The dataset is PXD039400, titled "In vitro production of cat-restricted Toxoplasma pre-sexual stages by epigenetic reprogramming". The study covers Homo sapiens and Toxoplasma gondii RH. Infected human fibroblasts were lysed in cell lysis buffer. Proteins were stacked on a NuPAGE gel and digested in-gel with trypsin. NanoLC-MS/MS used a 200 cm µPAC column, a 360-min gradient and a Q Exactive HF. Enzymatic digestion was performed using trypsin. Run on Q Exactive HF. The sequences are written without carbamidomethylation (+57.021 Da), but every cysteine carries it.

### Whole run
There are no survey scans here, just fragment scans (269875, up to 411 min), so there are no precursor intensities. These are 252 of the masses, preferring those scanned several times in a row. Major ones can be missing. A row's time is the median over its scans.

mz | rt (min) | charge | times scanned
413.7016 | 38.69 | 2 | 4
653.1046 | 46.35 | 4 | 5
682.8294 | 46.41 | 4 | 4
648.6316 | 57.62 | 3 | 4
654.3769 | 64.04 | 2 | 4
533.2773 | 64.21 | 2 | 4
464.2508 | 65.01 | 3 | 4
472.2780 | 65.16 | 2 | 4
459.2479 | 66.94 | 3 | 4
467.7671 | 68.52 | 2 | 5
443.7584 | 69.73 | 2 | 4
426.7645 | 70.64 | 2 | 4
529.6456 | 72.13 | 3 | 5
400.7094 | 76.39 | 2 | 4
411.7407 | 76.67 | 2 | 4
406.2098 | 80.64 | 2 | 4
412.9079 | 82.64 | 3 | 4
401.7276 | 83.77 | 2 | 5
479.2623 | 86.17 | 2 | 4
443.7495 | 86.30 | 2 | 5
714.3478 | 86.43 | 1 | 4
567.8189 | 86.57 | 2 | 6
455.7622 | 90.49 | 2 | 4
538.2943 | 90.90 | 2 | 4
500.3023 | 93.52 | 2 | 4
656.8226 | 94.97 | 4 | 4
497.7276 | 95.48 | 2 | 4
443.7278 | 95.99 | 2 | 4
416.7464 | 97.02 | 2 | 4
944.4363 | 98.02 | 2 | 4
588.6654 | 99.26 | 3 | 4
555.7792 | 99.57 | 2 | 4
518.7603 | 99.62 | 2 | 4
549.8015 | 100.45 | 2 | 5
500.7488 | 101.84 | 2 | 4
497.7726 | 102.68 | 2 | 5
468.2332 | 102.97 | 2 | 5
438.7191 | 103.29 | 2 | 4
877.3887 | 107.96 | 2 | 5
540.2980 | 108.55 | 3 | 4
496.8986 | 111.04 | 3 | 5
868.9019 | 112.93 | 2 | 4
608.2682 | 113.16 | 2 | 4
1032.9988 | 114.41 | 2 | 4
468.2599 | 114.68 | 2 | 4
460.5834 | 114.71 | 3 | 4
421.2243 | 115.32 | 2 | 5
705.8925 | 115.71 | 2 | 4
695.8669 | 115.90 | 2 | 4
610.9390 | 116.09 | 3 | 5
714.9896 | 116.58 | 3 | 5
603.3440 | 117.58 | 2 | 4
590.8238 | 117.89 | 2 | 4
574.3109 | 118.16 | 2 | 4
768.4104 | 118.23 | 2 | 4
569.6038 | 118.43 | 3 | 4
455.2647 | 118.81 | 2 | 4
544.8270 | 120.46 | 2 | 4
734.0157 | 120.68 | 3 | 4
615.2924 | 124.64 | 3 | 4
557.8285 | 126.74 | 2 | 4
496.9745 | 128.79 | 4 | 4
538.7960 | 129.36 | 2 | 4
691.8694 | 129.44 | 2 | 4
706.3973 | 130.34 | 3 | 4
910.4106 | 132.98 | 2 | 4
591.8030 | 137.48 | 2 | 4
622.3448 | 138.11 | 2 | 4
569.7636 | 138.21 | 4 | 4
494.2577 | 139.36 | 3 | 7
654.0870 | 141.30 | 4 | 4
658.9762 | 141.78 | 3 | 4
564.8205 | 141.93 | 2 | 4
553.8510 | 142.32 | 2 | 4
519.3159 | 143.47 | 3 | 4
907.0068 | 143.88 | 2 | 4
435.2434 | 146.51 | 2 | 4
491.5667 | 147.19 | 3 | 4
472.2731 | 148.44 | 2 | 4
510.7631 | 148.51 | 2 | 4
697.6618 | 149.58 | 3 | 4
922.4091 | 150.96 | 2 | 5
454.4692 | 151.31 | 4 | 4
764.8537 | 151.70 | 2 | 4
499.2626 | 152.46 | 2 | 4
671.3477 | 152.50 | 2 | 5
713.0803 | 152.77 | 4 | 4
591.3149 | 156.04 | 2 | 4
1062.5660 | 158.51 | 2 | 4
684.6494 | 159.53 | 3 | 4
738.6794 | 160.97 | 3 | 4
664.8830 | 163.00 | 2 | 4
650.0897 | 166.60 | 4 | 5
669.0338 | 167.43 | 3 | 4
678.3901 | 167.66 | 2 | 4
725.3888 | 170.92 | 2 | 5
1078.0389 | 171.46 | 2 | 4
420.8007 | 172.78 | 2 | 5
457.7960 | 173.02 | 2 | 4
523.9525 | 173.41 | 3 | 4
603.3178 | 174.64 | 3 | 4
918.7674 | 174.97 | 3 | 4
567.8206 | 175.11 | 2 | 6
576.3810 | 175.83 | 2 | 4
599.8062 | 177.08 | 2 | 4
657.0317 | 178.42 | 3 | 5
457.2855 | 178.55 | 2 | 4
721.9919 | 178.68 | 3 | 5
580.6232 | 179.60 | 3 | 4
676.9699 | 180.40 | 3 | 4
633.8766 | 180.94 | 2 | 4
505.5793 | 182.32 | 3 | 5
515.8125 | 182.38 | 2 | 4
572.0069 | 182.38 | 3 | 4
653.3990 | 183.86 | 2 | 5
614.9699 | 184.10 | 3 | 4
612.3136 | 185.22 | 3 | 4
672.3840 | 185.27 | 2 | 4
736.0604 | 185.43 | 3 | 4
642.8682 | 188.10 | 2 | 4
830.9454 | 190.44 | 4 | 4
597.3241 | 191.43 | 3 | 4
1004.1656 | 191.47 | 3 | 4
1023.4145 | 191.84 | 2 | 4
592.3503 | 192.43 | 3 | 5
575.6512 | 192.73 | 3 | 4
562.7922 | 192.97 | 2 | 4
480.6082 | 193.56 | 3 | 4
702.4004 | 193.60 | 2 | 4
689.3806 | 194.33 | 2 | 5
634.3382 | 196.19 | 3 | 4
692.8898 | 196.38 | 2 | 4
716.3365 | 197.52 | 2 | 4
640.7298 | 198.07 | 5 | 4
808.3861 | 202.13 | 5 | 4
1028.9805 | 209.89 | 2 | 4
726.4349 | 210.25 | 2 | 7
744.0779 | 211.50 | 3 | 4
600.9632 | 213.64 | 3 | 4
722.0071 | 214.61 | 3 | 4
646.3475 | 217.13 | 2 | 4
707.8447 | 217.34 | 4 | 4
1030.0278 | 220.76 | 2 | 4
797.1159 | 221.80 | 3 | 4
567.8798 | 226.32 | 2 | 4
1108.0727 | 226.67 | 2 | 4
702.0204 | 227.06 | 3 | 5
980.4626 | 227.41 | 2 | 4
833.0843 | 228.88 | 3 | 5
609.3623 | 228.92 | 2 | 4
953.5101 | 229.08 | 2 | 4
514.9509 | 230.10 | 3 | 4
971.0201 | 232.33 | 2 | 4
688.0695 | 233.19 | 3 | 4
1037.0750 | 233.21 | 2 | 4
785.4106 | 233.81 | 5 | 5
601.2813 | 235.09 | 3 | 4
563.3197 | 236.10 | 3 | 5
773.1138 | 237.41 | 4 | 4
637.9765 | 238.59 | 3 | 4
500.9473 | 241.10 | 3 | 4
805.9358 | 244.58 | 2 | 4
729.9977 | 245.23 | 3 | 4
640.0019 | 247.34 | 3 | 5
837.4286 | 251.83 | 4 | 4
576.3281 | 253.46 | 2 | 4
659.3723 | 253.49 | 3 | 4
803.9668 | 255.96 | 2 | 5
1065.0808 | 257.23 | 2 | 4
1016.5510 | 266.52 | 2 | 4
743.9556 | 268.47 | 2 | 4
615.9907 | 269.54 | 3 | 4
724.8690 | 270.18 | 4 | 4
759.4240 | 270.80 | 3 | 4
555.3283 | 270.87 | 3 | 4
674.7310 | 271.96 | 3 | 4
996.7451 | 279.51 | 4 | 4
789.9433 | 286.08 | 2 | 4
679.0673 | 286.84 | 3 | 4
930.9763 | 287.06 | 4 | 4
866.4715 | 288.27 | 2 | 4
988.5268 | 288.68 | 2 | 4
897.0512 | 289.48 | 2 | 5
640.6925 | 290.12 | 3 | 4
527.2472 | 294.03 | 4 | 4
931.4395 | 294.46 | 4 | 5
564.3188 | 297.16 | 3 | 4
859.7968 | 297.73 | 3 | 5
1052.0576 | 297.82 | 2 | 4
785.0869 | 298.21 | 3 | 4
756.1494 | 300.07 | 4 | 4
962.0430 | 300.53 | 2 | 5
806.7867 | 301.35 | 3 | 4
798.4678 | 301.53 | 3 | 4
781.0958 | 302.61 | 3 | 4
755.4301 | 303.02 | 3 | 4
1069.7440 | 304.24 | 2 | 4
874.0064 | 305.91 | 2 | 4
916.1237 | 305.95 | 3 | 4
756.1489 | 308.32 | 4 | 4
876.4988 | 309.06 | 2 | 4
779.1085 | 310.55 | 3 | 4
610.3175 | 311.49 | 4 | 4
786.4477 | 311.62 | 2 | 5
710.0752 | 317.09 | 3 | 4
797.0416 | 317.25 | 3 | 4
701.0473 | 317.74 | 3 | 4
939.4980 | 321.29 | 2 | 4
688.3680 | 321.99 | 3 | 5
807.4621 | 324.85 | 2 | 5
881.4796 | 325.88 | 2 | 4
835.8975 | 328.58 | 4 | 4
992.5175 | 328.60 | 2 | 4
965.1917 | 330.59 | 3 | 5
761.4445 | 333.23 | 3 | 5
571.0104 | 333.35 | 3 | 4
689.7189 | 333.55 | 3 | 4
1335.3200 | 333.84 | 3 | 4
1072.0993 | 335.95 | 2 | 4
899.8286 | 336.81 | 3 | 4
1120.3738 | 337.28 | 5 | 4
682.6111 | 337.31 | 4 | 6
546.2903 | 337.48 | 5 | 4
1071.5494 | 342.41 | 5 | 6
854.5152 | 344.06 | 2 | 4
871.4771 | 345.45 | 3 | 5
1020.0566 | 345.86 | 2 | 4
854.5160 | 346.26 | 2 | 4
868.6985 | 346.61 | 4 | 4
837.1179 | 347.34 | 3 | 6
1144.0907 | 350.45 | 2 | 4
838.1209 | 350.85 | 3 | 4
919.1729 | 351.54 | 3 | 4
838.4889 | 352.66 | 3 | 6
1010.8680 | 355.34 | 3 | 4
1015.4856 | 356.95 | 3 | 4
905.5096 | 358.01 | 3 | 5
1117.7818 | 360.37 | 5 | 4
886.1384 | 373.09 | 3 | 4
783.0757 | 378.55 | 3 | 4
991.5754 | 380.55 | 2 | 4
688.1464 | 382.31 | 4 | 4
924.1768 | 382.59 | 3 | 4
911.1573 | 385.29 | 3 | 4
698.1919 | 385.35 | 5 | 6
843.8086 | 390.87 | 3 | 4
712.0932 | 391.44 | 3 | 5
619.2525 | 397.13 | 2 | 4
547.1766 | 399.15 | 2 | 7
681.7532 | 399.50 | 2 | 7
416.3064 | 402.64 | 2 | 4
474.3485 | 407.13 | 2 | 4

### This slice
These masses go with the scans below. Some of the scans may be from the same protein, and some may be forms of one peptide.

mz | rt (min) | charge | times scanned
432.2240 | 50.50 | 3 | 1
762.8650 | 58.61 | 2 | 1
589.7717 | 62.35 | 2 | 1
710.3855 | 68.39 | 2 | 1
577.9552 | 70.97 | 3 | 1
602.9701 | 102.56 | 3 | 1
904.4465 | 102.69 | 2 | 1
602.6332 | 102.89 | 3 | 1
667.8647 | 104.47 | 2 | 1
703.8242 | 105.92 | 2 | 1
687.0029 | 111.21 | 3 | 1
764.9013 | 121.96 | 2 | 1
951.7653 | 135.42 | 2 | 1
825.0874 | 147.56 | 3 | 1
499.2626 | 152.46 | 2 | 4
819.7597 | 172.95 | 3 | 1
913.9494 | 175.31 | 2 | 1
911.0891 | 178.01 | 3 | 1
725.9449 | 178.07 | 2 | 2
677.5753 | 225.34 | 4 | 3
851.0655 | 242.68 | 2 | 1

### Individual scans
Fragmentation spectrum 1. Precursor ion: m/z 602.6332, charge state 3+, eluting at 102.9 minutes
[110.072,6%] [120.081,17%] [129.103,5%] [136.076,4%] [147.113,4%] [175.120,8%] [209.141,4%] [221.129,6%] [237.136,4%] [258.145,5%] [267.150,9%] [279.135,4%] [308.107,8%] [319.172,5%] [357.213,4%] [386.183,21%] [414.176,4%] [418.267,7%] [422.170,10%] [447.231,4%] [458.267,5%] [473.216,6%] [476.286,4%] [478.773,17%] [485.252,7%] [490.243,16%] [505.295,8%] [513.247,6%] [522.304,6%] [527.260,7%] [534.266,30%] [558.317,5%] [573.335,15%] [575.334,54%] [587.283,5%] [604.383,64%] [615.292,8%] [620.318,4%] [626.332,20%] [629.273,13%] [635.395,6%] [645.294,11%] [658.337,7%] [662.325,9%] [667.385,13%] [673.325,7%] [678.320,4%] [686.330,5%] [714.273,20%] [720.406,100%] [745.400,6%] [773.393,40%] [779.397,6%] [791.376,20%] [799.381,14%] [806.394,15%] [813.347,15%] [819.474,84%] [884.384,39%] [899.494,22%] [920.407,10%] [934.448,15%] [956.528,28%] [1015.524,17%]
Fragment matches: 110.072 (immonium H); 120.081 (immonium F); 175.120 (y1); 319.172 (y3); 414.176 (internal-FEH); 447.231 (y4); 513.247 (internal-FEHV); 527.260 (b4); 534.266 (y5); 626.332 (b5); 645.294 (y6-NH3); 662.325 (y6); 745.400 (a6); 773.393 (b6); 791.376 (y7); 920.407 (y8); 1015.524 (b8)
Best candidate: LFEHVFIEEQSQSGR
Estimated probability: 99%
Alternatives: none
Source protein: SRS49B (BN1205_036820, B9QQH3, Toxoplasma gondii)
Likely also present: TFHVFTSIPR [z=2] - 386.183 (b3); 485.252 (b4); 573.335 (y5); 720.406 (y6); 819.474 (y7); 956.528 (y8)

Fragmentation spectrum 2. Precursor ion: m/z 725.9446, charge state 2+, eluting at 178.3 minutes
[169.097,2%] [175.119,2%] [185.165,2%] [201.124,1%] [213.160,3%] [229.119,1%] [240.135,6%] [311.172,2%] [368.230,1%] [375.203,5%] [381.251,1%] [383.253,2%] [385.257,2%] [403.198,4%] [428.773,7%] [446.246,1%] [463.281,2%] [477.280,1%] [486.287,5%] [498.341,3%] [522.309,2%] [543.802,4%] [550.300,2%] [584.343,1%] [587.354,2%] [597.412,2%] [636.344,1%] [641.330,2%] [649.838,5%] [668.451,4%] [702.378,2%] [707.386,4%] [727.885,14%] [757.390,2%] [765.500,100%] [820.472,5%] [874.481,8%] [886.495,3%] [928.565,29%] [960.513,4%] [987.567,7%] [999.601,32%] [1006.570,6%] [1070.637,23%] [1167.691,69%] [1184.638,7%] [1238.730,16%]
Fragment matches: 169.097 (internal-AP); 175.119 (y1); 185.165 (a2); 213.160 (b2); 240.135 (internal-APA); 311.172 (internal-APAA); 368.230 (y3-NH3); 381.251 (b4); 383.253 (y7 2+); 385.257 (y3); 403.198 (internal-PAAY); 498.341 (y4); 597.412 (y5); 668.451 (y6); 765.500 (y7); 928.565 (y8); 999.601 (y9); 1070.637 (y10); 1167.691 (y11); 1238.730 (y12)
Best candidate: VLAPAAYPAVLPLR
Estimated probability: 99%
Alternatives: none
Source protein: RNA binding protein, putative (BN1205_041250, B9QR13, Toxoplasma gondii)

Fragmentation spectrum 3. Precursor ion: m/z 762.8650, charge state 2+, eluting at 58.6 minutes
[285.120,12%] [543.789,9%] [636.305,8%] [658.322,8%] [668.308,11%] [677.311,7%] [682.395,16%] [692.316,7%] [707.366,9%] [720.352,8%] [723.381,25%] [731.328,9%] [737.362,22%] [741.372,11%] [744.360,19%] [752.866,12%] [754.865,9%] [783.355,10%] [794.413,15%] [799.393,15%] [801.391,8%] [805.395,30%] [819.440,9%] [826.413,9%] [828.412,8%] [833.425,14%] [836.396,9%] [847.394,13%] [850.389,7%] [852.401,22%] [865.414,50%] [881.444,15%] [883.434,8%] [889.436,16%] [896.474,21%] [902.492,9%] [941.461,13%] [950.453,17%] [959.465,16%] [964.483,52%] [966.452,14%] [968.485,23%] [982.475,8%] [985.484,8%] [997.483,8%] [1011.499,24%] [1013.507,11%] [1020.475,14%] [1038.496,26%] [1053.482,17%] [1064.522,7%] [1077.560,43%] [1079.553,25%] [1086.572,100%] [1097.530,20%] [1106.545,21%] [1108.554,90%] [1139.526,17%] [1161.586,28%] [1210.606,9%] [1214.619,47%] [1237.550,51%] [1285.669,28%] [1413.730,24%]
Fragment matches: 896.474 (y8); 1011.499 (y9); 1108.554 (y10)
Best candidate: NNSTPDTEYSLGVK
Estimated probability: 60%
Alternatives: none
Source protein: SRS49B (BN1205_036820, B9QQH3, Toxoplasma gondii), if the peptide is right

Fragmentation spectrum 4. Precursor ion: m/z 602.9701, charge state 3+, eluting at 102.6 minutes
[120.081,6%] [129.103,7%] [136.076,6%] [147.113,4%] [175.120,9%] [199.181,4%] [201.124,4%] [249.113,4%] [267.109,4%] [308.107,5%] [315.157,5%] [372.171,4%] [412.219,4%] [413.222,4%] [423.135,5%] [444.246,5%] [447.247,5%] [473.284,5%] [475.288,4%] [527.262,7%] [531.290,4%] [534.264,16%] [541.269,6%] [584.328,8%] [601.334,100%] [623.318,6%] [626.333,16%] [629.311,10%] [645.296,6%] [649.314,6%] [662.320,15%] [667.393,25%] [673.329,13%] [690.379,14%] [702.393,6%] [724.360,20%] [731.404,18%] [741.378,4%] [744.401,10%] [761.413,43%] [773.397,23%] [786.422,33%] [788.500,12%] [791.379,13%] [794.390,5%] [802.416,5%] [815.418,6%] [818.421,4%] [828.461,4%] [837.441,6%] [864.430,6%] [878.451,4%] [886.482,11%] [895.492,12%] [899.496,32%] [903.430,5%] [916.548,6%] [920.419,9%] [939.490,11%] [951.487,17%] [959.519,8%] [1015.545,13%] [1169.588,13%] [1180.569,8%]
Fragment matches: 120.081 (immonium F); 175.120 (y1); 527.262 (b4); 534.264 (y5); 626.333 (b5); 645.296 (y6-NH3); 662.320 (y6); 773.397 (b6); 791.379 (y7); 886.482 (b7); 920.419 (y8); 1180.569 (y10)
Best candidate: LFEHVFIEEQSQSGR selected as M+1
Estimated probability: 99%
Alternatives: none
Source protein: SRS49B (BN1205_036820, B9QQH3, Toxoplasma gondii)

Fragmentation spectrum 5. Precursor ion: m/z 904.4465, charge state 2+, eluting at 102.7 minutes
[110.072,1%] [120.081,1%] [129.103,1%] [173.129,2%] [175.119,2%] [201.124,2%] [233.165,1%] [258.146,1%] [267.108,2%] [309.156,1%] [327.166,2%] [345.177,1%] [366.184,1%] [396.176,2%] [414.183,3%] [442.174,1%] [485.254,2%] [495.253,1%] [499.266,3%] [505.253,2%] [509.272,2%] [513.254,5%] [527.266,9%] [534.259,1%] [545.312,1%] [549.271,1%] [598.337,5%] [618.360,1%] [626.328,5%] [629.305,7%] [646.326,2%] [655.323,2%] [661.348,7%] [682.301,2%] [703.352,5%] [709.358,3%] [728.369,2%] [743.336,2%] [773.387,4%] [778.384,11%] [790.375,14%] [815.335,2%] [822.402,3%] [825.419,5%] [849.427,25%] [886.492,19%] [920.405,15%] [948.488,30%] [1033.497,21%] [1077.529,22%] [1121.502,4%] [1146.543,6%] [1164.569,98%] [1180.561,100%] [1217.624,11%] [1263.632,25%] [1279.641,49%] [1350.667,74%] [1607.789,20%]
Fragment matches: 110.072 (immonium H); 120.081 (immonium F); 175.119 (y1); 233.165 (a2); 499.266 (b8-H2O 2+); 527.266 (b4); 534.259 (y5); 598.337 (a5); 626.328 (b5); 773.387 (b6); 886.492 (b7); 920.405 (y8); 1033.497 (y9); 1180.561 (y10); 1279.641 (y11)
Best candidate: LFEHVFIEEQSQSGR selected as M+2
Estimated probability: 80%
Alternatives: none
Source protein: SRS49B (BN1205_036820, B9QQH3, Toxoplasma gondii), if the peptide is right

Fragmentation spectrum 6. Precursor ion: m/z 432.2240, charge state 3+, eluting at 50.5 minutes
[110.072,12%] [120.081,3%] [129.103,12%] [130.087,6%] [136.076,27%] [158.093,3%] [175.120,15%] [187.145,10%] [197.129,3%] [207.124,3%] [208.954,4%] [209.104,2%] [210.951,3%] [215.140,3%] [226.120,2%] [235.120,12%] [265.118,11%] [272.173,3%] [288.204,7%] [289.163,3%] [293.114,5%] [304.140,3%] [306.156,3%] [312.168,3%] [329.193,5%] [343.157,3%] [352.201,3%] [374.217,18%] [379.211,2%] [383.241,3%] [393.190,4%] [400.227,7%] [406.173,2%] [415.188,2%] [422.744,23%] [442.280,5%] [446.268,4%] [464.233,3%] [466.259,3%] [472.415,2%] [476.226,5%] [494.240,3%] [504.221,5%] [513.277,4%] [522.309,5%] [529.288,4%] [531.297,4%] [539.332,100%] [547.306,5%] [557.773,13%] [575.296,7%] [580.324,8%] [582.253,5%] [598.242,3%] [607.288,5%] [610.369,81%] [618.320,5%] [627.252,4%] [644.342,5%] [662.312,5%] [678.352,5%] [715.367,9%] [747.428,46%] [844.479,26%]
Fragment matches: 110.072 (immonium H); 136.076 (immonium Y); 158.093 (y1-NH3); 175.120 (y1); 207.124 (internal-PH-CO); 209.104 (internal-HA); 235.120 (internal-PH); 265.118 (a2); 272.173 (y2); 293.114 (b2); 306.156 (internal-PHA); 312.168 (y3-NH3); 329.193 (y3); 374.217 (y7 2+); 393.190 (internal-ASPH); 422.744 (y8 2+); 442.280 (y4); 466.259 (y9 2+); 522.309 (y5-NH3); 539.332 (y5); 610.369 (y6); 747.428 (y7); 844.479 (y8)
Best candidate: YEASPHAPLGPR
Estimated probability: 99%
Alternatives: none
Source protein: RNA binding protein, putative (BN1205_041250, B9QR13, Toxoplasma gondii)

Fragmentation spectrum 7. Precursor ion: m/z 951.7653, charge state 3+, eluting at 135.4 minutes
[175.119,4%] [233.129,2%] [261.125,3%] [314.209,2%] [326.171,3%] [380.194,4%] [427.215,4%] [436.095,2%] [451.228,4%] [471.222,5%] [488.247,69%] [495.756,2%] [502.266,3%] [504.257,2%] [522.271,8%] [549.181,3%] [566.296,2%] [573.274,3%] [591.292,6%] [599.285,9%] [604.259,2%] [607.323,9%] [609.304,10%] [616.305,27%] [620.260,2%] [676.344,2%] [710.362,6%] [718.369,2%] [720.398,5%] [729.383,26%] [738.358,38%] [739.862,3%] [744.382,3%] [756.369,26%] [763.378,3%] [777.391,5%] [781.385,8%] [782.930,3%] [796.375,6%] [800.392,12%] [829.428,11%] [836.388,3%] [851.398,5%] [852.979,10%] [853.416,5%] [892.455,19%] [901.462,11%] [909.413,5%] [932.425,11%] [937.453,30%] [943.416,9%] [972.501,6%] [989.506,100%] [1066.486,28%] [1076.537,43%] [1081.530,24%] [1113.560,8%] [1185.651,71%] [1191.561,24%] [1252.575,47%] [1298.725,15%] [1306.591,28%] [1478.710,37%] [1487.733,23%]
Fragment matches: 175.119 (y1); 233.129 (internal-PY-CO); 261.125 (internal-PY); 326.171 (internal-PVE); 380.194 (b3); 427.215 (b8 2+); 451.228 (b4); 471.222 (y4-NH3); 488.247 (y4); 502.266 (internal-PYLQ); 504.257 (b5-H2O); 522.271 (b5); 591.292 (b6-H2O); 599.285 (y5-NH3); 604.259 (internal-PVEYD); 609.304 (b6); 616.305 (y5); 729.383 (y6); 738.358 (b7-H2O); 756.369 (b7); 853.416 (b8); 892.455 (y7); 989.506 (y8); 1076.537 (y9); 1081.530 (b10); 1191.561 (y10); 1306.591 (y11)
Best candidate: ELHAASFPVEYDGEDDSPYLQPSER selected as M+2
Estimated probability: 99%
Alternatives: none
Source protein: RNA binding protein, putative (BN1205_041250, B9QR13, Toxoplasma gondii)

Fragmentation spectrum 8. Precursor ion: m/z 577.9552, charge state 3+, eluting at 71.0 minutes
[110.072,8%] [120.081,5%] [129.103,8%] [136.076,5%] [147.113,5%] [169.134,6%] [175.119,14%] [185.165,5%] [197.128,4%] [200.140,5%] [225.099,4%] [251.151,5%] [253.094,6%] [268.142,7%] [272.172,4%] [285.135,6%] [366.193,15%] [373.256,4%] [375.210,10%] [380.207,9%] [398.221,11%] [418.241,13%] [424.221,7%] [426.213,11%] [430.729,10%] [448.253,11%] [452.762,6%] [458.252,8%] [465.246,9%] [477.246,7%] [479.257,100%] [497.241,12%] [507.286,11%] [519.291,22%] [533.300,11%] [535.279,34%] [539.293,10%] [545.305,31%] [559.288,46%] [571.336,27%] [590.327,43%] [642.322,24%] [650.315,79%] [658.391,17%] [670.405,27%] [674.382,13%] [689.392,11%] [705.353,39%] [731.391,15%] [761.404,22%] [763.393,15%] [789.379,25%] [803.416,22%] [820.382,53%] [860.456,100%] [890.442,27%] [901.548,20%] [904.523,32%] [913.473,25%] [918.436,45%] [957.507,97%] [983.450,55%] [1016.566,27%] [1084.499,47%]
Fragment matches: 110.072 (immonium H); 120.081 (immonium F); 136.076 (immonium Y); 175.119 (y1); 268.142 (b4 2+); 285.135 (b2); 375.210 (b6 2+); 380.207 (b3-H2O); 398.221 (b3); 418.241 (y4); 507.286 (a4); 519.291 (y5); 535.279 (b4); 590.327 (y6); 705.353 (y7); 731.391 (b6-H2O); 789.379 (y14-NH3 2+); 820.382 (y8); 983.450 (y9); 1084.499 (y10)
Best candidate: HFLHLTYDDATAATR
Estimated probability: 99%
Alternatives: none
Source protein: RNA binding protein, putative (BN1205_041250, B9QR13, Toxoplasma gondii)

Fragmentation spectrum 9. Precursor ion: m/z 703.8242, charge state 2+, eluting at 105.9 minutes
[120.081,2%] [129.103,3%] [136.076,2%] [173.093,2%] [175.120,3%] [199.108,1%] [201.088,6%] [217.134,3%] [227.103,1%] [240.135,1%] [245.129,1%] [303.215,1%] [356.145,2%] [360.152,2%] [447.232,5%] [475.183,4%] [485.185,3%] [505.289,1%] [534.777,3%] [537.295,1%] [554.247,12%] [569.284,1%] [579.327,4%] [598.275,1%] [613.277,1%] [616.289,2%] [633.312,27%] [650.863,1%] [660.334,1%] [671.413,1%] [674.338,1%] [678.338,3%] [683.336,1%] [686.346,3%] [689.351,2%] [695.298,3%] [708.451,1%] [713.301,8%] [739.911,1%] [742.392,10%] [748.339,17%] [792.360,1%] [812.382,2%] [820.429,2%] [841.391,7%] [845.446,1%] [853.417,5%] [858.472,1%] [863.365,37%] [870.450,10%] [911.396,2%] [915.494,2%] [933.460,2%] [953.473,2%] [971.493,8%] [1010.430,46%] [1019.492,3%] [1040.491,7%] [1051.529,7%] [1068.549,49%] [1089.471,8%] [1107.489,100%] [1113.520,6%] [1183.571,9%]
Fragment matches: 120.081 (immonium F); 173.093 (a2); 175.120 (y1); 201.088 (b2); 217.134 (internal-PF-CO); 245.129 (internal-PF); 447.232 (y4); 475.183 (internal-PFDD); 554.247 (y9 2+); 616.289 (y5-NH3); 633.312 (y5); 748.339 (y6); 863.365 (y7); 1010.430 (y8); 1089.471 (y9-H2O); 1107.489 (y9)
Best candidate: AEVPFDDWGQSR
Estimated probability: 99%
Alternatives: none
Source protein: RNA binding protein, putative (BN1205_041250, B9QR13, Toxoplasma gondii)
Likely also present: AQKPEEELDPTQYFEKR [z=3] - 303.215 (y2); 579.327 (y4); 683.336 (b6); 742.392 (y5); 812.382 (b7); 870.450 (y6); 971.493 (y7); 1040.491 (b9); 1068.549 (y8); 1183.571 (y9)

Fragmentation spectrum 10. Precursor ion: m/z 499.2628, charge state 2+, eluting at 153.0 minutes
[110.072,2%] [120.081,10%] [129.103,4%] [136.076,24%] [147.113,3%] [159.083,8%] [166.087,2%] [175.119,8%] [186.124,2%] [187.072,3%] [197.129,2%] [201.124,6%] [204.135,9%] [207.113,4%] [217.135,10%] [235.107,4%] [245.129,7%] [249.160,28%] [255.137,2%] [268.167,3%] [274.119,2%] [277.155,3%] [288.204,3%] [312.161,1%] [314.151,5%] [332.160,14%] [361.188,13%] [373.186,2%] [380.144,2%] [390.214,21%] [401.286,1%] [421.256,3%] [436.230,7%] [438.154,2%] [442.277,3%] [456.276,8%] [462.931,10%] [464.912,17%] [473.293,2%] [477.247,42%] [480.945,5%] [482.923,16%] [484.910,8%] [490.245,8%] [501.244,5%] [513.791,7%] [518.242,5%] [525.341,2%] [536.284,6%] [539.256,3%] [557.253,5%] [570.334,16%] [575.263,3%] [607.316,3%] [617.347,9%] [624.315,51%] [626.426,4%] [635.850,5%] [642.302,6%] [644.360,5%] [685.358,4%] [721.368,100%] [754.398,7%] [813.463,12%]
Fragment matches: 120.081 (immonium F); 129.103 (y1-H2O); 136.076 (immonium Y); 147.113 (y1); 186.124 (y2-H2O); 204.135 (y2); 207.113 (internal-FS-CO); 217.135 (internal-PF-CO); 235.107 (internal-FS); 245.129 (internal-PF); 249.160 (a2); 274.119 (internal-SW); 277.155 (b2); 314.151 (internal-PFS-H2O); 332.160 (internal-PFS); 361.188 (y6 2+); 373.186 (y3-NH3); 390.214 (y3); 477.247 (y4); 518.242 (internal-PFSW); 575.263 (internal-PFSWG); 624.315 (y5); 721.368 (y6)
Best candidate: YLPFSWGK
Estimated probability: 99%
Alternatives: none
Source protein: Putative RER1 protein (BN1205_084610, B9PTC2, Toxoplasma gondii)

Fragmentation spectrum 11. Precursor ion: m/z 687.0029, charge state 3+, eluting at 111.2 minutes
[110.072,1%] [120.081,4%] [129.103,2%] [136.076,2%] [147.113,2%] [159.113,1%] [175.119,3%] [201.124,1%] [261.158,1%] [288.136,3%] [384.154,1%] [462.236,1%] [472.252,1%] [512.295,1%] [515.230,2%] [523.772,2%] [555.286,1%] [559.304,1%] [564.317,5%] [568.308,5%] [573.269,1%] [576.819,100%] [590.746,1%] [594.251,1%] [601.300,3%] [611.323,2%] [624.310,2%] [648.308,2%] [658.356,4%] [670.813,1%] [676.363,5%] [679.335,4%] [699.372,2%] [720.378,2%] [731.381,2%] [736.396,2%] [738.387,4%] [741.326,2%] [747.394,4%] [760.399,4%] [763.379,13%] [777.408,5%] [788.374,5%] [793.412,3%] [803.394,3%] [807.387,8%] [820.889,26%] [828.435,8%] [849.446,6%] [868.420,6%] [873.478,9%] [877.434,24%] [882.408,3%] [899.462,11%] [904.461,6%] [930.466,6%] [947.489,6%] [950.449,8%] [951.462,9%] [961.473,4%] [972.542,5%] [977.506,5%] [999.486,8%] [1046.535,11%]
Fragment matches: 120.081 (immonium F); 175.119 (y1); 288.136 (b3-H2O); 568.308 (y11-NH3 2+); 576.819 (y11 2+); 731.381 (y7); 763.379 (y14 2+); 820.889 (y15 2+); 828.435 (y8); 868.420 (y16-H2O 2+); 877.434 (y16 2+); 899.462 (y9)
Best candidate: ASFLDEEDPRAPPTFGGPR
Estimated probability: 90%
Alternatives: none
Source protein: RNA binding protein, putative (BN1205_041250, B9QR13, Toxoplasma gondii)

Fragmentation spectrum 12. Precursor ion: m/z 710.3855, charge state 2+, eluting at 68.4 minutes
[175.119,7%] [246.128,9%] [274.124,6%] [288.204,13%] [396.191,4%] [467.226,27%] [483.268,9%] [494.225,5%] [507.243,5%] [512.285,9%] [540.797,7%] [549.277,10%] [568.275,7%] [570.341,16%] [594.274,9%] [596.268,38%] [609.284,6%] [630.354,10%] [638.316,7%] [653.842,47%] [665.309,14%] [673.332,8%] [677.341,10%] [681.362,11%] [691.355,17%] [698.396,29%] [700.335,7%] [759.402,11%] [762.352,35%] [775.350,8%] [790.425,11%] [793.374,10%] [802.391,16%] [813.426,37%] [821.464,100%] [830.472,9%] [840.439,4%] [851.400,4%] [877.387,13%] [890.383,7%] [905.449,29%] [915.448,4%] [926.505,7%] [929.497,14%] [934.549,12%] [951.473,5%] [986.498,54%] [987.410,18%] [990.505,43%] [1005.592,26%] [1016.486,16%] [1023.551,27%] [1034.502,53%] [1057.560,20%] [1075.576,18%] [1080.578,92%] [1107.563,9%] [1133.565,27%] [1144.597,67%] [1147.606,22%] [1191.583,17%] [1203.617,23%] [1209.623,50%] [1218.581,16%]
Fragment matches: 175.119 (y1); 512.285 (y10 2+); 540.797 (y11 2+); 570.341 (y6); 653.842 (y13 2+); 681.362 (y7-NH3); 698.396 (y7); 813.426 (y8); 926.505 (y9); 986.498 (b10-H2O); 1023.551 (y10); 1080.578 (y11); 1209.623 (y12)
Best candidate: IPEGPIDQGPAIGR
Estimated probability: 99%
Alternatives: none
Source protein: Alpha-(1,6)-fucosyltransferase (FUT8, Q9BYC5, Homo sapiens)

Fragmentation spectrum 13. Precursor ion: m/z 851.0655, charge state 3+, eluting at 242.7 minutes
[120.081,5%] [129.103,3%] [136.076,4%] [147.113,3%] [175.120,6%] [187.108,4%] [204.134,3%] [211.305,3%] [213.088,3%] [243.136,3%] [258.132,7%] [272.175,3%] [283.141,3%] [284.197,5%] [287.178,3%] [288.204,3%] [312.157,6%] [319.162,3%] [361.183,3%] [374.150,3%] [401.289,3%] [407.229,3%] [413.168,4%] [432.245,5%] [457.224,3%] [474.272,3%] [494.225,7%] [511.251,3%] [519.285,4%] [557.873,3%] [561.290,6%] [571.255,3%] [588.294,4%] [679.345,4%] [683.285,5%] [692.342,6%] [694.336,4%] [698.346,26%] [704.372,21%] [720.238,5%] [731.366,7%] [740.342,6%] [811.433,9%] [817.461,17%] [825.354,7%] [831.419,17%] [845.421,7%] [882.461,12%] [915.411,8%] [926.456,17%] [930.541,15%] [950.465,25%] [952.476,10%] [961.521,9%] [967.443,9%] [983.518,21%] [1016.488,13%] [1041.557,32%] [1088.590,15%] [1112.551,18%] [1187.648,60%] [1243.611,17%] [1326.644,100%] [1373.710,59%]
Fragment matches: 129.103 (y1-H2O); 136.076 (immonium Y); 147.113 (y1); 187.108 (y2-NH3); 204.134 (y2); 284.197 (b3); 319.162 (y3); 432.245 (y4); 519.285 (internal-IIEY); 561.290 (y5); 698.346 (y6); 811.433 (y7); 831.419 (b7-H2O); 882.461 (y8); 983.518 (y9); 1112.551 (y10); 1243.611 (y11)
Best candidate: IGIIEYCSQEDMETALHELDGK
Estimated probability: 99%
Alternatives: none
Source protein: RNA binding protein, putative (BN1205_041250, B9QR13, Toxoplasma gondii)

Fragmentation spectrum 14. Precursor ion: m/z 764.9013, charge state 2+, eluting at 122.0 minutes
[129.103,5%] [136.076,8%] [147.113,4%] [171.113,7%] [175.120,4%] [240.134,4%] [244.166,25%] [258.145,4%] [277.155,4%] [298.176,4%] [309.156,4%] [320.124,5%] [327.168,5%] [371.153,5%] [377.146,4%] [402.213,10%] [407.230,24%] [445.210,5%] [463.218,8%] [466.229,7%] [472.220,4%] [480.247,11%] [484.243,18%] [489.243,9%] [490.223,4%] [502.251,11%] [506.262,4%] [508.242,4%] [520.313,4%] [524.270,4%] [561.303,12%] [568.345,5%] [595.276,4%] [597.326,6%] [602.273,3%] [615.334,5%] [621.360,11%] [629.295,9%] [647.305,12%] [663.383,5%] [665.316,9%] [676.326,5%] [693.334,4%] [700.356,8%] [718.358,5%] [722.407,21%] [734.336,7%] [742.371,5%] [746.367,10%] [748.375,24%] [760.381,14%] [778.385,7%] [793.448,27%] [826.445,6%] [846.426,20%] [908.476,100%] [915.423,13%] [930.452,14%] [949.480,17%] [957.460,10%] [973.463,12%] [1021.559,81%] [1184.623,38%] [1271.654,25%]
Fragment matches: 129.103 (y1-H2O); 136.076 (immonium Y); 147.113 (y1); 171.113 (b2); 240.134 (b3-H2O); 244.166 (y2); 258.145 (b3); 277.155 (internal-YL); 327.168 (b4-H2O); 407.230 (y3); 463.218 (internal-YLDA); 480.247 (a5); 508.242 (b5); 520.313 (y4); 621.360 (y5); 722.407 (y6); 793.448 (y7); 908.476 (y8); 1021.559 (y9); 1184.623 (y10); 1271.654 (y11)
Best candidate: LGSSYLDATTLYPK
Estimated probability: 99%
Alternatives: none
Source protein: Putative RER1 protein (BN1205_084610, B9PTC2, Toxoplasma gondii)

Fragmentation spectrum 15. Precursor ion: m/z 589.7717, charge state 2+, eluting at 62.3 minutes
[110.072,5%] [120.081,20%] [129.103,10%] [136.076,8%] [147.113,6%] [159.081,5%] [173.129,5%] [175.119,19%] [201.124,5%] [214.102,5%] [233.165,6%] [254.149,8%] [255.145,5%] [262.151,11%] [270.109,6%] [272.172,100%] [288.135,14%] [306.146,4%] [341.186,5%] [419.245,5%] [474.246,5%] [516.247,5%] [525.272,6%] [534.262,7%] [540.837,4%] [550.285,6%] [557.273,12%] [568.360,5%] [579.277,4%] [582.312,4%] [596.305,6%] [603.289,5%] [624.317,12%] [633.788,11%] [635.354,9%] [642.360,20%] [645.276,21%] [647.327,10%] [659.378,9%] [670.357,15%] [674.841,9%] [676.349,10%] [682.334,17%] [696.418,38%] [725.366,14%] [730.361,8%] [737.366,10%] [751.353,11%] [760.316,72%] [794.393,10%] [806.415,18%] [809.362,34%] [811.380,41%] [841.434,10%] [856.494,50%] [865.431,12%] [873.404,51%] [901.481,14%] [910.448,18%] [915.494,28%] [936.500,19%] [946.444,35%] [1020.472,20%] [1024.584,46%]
Fragment matches: 120.081 (immonium F); 175.119 (y1); 255.145 (y2-NH3); 272.172 (y2); 288.135 (b3-H2O); 306.146 (b3); 516.247 (y4); 534.262 (b5); 645.276 (y5); 760.316 (y6); 873.404 (y7); 1020.472 (y8)
Best candidate: ASFLDEEDPR
Estimated probability: 99%
Alternatives: none
Source protein: RNA binding protein, putative (BN1205_041250, B9QR13, Toxoplasma gondii)

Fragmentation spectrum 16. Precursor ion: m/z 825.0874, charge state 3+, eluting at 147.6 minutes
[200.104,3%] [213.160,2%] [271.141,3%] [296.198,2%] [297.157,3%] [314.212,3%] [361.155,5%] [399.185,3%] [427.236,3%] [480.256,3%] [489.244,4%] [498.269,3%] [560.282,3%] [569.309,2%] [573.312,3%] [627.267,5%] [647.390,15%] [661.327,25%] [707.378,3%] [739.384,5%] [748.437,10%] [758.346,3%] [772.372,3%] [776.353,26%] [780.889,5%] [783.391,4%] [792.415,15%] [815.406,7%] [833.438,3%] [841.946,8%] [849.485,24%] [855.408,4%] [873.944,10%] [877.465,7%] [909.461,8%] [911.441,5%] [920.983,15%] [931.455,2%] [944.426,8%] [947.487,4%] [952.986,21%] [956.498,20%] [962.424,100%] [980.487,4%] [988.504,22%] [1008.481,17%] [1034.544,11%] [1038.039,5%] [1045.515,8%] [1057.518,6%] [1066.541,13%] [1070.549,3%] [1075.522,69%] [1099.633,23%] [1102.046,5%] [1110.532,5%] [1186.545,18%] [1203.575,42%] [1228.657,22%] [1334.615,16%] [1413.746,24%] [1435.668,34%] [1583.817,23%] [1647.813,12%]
Fragment matches: 200.104 (b3); 271.141 (b4); 480.256 (b7-H2O); 498.269 (b7); 569.309 (b8); 647.390 (y5); 707.378 (y12 2+); 748.437 (y6); 772.372 (y13-NH3 2+); 780.889 (y13 2+); 815.406 (y14-H2O 2+); 841.946 (y15-CH4SO 2+); 849.485 (y7); 873.944 (y15 2+); 877.465 (y16-CH4SO 2+); 909.461 (y16 2+); 920.983 (y17-CH4SO 2+); 952.986 (y17 2+); 956.498 (y18-CH4SO 2+); 988.504 (y18 2+); 1034.544 (y20-CH4SO 2+); 1038.039 (y19 2+); 1057.518 (y20-H2O 2+); 1066.541 (y20 2+); 1099.633 (y9); 1102.046 (y21 2+); 1228.657 (y10); 1413.746 (y12); 1583.817 (y14-CH4SO); 1647.813 (y14)
Best candidate: GAAAAGVASAVSM[Oxidation]GQEHLTTPYVLR
Estimated probability: 99%
Alternatives: none
Source protein: Putative RER1 protein (BN1205_084610, B9PTC2, Toxoplasma gondii)
Likely also present: LVTMQIWDTAGQER [z=2] - 213.160 (b2); 489.244 (y4); 560.282 (y5); 573.312 (b5); 661.327 (y6); 776.353 (y7); 1075.522 (y9); 1203.575 (y10); 1334.615 (y11); 1435.668 (y12)

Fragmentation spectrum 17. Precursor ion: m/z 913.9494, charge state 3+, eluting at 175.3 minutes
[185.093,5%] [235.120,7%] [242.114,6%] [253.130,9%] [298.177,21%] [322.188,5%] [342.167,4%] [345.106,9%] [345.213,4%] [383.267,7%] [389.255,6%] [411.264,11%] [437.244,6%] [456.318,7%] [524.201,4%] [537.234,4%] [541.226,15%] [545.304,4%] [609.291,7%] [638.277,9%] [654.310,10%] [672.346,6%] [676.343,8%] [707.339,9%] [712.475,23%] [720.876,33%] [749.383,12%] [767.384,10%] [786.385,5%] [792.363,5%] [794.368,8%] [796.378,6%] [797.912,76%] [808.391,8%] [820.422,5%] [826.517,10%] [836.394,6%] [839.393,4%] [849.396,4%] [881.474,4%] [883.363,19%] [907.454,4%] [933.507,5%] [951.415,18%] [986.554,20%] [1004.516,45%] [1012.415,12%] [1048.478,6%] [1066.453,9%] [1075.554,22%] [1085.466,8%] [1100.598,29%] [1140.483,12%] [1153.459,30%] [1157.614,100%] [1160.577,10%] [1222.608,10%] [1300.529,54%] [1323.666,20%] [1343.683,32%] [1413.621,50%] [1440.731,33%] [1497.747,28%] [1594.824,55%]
Fragment matches: -
Best candidate: no confident match

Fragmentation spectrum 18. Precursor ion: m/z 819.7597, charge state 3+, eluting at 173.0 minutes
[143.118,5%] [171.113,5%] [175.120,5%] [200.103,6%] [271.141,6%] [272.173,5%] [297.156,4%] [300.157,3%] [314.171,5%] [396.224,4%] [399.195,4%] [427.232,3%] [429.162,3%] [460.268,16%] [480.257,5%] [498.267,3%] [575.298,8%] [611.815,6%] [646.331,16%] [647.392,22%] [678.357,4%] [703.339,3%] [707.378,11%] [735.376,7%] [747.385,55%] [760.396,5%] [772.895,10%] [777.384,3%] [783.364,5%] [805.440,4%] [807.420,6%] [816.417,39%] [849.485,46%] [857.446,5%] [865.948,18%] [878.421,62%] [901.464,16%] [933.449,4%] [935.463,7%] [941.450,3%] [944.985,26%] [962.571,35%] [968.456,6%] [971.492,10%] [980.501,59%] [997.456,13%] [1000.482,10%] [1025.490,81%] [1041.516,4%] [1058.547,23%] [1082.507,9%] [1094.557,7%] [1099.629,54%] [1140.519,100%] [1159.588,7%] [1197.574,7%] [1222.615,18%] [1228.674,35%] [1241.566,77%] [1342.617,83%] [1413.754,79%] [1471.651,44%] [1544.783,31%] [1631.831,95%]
Relative to scan 16, this peptide measures about 15.98 Da lighter. The peaks in common include that scan's b4, b7, y5, y7, y9, y10, y12 and y12 2+. Moved by the same mass, divided by the ion's charge: that scan's y13 2+ to 772.895, y14 to 1631.831, y15 2+ to 865.948, y16 2+ to 901.464, y17 2+ to 944.985.
Fragment matches: 143.118 (internal-VA-CO); 171.113 (internal-VA); 175.120 (y1); 200.103 (b3); 271.141 (b4); 300.157 (internal-TTP); 399.195 (b6); 480.257 (b7-H2O); 498.267 (b7); 647.392 (y5); 707.378 (y12 2+); 772.895 (y13 2+); 807.420 (y14-H2O 2+); 816.417 (y14 2+); 849.485 (y7); 857.446 (y15-NH3 2+); 865.948 (y15 2+); 901.464 (y16 2+); 944.985 (y17 2+); 962.571 (y8); 971.492 (y18-H2O 2+); 980.501 (y18 2+); 1058.547 (y20 2+); 1099.629 (y9); 1228.674 (y10); 1413.754 (y12); 1544.783 (y13); 1631.831 (y14)
Best candidate: GAAAAGVASAVSMGQEHLTTPYVLR
Estimated probability: 99%
Alternatives: none
Source protein: Putative RER1 protein (BN1205_084610, B9PTC2, Toxoplasma gondii)

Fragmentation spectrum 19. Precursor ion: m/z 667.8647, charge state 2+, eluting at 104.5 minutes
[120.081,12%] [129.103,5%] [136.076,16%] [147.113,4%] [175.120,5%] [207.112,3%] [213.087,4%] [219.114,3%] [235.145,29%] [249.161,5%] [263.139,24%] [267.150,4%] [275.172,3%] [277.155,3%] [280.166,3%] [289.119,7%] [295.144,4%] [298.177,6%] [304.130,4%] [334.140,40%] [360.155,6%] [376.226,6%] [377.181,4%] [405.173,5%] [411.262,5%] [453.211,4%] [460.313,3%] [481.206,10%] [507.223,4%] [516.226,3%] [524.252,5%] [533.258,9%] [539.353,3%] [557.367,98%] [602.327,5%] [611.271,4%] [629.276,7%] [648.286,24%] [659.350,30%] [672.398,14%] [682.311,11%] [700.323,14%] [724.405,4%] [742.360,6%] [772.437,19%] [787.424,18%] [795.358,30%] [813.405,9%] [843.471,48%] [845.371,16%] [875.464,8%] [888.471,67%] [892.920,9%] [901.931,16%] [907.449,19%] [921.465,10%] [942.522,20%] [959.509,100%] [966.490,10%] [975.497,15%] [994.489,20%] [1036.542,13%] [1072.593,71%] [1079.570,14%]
Fragment matches: 129.103 (y1-H2O); 136.076 (immonium Y); 147.113 (y1); 213.087 (internal-DP); 235.145 (a2); 249.161 (internal-YL-CO); 263.139 (b2); 277.155 (internal-YL); 280.166 (internal-PSL-H2O); 298.177 (internal-PSL); 376.226 (b3); 411.262 (internal-PSLL); 460.313 (y4); 539.353 (y5-H2O); 557.367 (y5); 659.350 (precursor-NH3 2+); 672.398 (y6); 787.424 (y7); 888.471 (y8); 959.509 (y9); 1072.593 (y10)
Best candidate: VYLATDDPSLLK
Estimated probability: 99%
Alternatives: none
Source protein: Alpha-(1,6)-fucosyltransferase (FUT8, Q9BYC5, Homo sapiens)

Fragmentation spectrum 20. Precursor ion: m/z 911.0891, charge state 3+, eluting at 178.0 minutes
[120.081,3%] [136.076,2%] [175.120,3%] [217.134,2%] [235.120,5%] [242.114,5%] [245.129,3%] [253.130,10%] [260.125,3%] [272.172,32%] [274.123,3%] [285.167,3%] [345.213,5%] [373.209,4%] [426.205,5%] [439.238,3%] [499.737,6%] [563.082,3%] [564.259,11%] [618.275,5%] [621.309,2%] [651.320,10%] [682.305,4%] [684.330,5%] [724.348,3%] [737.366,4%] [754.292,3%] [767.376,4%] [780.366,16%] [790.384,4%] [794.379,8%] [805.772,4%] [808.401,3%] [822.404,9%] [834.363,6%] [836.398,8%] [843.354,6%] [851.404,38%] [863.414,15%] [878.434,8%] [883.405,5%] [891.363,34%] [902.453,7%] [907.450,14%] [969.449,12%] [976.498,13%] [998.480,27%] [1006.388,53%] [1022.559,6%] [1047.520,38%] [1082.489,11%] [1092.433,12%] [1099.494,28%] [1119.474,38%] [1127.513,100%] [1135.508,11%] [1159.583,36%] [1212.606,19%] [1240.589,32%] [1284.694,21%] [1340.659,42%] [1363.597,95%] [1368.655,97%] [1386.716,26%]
Fragment matches: 120.081 (immonium F); 175.120 (y1); 217.134 (internal-PF-CO); 245.129 (internal-PF); 272.172 (y2); 274.123 (y4 2+); 285.167 (b2); 426.205 (b8 2+); 439.238 (b4); 499.737 (b9 2+); 564.259 (b10 2+); 618.275 (y5); 651.320 (b6); 682.305 (y12 2+); 724.348 (b13-H2O 2+); 780.366 (b7); 834.363 (b8-NH3); 851.404 (b8); 891.363 (y8); 998.480 (b9); 1006.388 (y9); 1119.474 (y10); 1127.513 (b10); 1212.606 (a11); 1240.589 (b11); 1340.659 (a12); 1363.597 (y12); 1368.655 (b12)
Best candidate: RQPGPDEAFELQPFLN[Deamidated]GSEACDPR
Estimated probability: 99%
Alternatives: none
Source protein: RNA binding protein, putative (BN1205_041250, B9QR13, Toxoplasma gondii)

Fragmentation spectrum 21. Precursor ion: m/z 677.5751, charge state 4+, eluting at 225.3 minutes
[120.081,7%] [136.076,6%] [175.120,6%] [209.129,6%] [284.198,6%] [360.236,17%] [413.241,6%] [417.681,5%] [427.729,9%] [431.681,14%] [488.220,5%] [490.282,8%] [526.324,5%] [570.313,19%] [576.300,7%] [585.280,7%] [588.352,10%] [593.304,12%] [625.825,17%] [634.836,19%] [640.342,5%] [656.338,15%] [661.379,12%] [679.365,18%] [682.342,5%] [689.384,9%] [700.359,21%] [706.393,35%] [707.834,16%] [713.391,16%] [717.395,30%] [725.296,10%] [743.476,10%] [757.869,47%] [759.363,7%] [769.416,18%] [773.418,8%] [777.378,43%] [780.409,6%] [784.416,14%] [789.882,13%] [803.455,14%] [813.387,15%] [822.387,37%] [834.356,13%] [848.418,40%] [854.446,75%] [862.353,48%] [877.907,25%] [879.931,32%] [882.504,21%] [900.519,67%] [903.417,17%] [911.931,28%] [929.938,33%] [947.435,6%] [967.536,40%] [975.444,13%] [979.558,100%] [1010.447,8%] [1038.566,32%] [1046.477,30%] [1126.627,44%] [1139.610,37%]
Against scan 13, the neutral mass is about 156.10 Da heavier. The peaks in common include that scan's b3. Moved by the same mass: scan 13's y2 to 360.236 (y3 here), y4 to 588.352 (y5 here), y5 to 717.395 (y6 here), y6 to 854.446 (y7 here), y7 to 967.536 (y8 here).
Fragment matches: 136.076 (immonium Y); 175.120 (y1); 284.198 (b3); 360.236 (y3); 413.241 (internal-GIIE); 427.729 (y7 2+); 526.324 (b5); 570.313 (y10 2+); 588.352 (y5); 625.825 (y11-H2O 2+); 634.836 (y11 2+); 689.384 (b6); 700.359 (y12 2+); 717.395 (y6); 757.869 (y13 2+); 813.387 (y14-H2O 2+); 822.387 (y14 2+); 854.446 (y7); 877.907 (y15-NH3 2+); 929.938 (y16 2+); 967.536 (y8); 1038.566 (y9); 1139.610 (y10)
Best candidate: IGIIEYCSQEDMETALHELDGKR
Estimated probability: 99%
Alternatives: none
Source protein: RNA binding protein, putative (BN1205_041250, B9QR13, Toxoplasma gondii)

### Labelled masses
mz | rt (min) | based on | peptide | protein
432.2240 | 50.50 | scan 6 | YEASPHAPLGPR | RNA binding protein, putative (B9QR13)
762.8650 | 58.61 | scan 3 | NNSTPDTEYSLGVK (uncertain) | SRS49B (B9QQH3), if the peptide is right
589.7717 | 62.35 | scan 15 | ASFLDEEDPR | RNA binding protein, putative (B9QR13)
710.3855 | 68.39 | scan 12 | IPEGPIDQGPAIGR | FUT8
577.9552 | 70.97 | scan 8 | HFLHLTYDDATAATR | RNA binding protein, putative (B9QR13)
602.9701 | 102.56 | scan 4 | LFEHVFIEEQSQSGR selected as M+1 | SRS49B (B9QQH3)
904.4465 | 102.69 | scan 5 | LFEHVFIEEQSQSGR selected as M+2 (uncertain) | SRS49B (B9QQH3), if the peptide is right
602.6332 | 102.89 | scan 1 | LFEHVFIEEQSQSGR | SRS49B (B9QQH3)
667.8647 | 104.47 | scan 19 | VYLATDDPSLLK | FUT8
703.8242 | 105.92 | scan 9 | AEVPFDDWGQSR | RNA binding protein, putative (B9QR13)
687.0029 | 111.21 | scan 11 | ASFLDEEDPRAPPTFGGPR | RNA binding protein, putative (B9QR13)
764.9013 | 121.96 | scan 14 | LGSSYLDATTLYPK | Putative RER1 protein (B9PTC2)
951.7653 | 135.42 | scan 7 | ELHAASFPVEYDGEDDSPYLQPSER selected as M+2 | RNA binding protein, putative (B9QR13)
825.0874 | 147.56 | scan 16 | GAAAAGVASAVSM[Oxidation]GQEHLTTPYVLR | Putative RER1 protein (B9PTC2)
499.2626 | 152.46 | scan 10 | YLPFSWGK | Putative RER1 protein (B9PTC2)
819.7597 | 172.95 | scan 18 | GAAAAGVASAVSMGQEHLTTPYVLR | Putative RER1 protein (B9PTC2)
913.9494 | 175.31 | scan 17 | unassigned | -
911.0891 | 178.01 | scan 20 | RQPGPDEAFELQPFLN[Deamidated]GSEACDPR | RNA binding protein, putative (B9QR13)
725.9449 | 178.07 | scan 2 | VLAPAAYPAVLPLR | RNA binding protein, putative (B9QR13)
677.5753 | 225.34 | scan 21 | IGIIEYCSQEDMETALHELDGKR | RNA binding protein, putative (B9QR13)
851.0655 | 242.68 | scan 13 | IGIIEYCSQEDMETALHELDGK | RNA binding protein, putative (B9QR13)

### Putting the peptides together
- Scans 2, 6, 7, 8, 9, 11, 13, 15, 20 and 21: 10 peptides of RNA binding protein, putative (BN1205_041250, B9QR13, Toxoplasma gondii). These scans cover residues 44-68, 210-224, 361-383, 441-459, 520-533, 537-560, 932-943 and 950-961 of its 1335 residues.
- Scans 10, 14, 16 and 18: 3 peptides of Putative RER1 protein (BN1205_084610, B9PTC2, Toxoplasma gondii). These scans cover residues 27-40, 168-175 and 198-222 of its 222 residues.
- Scans 12 and 19: 2 peptides of Alpha-(1,6)-fucosyltransferase (FUT8, Q9BYC5, Homo sapiens). These scans cover residues 69-82 and 404-415 of its 575 residues.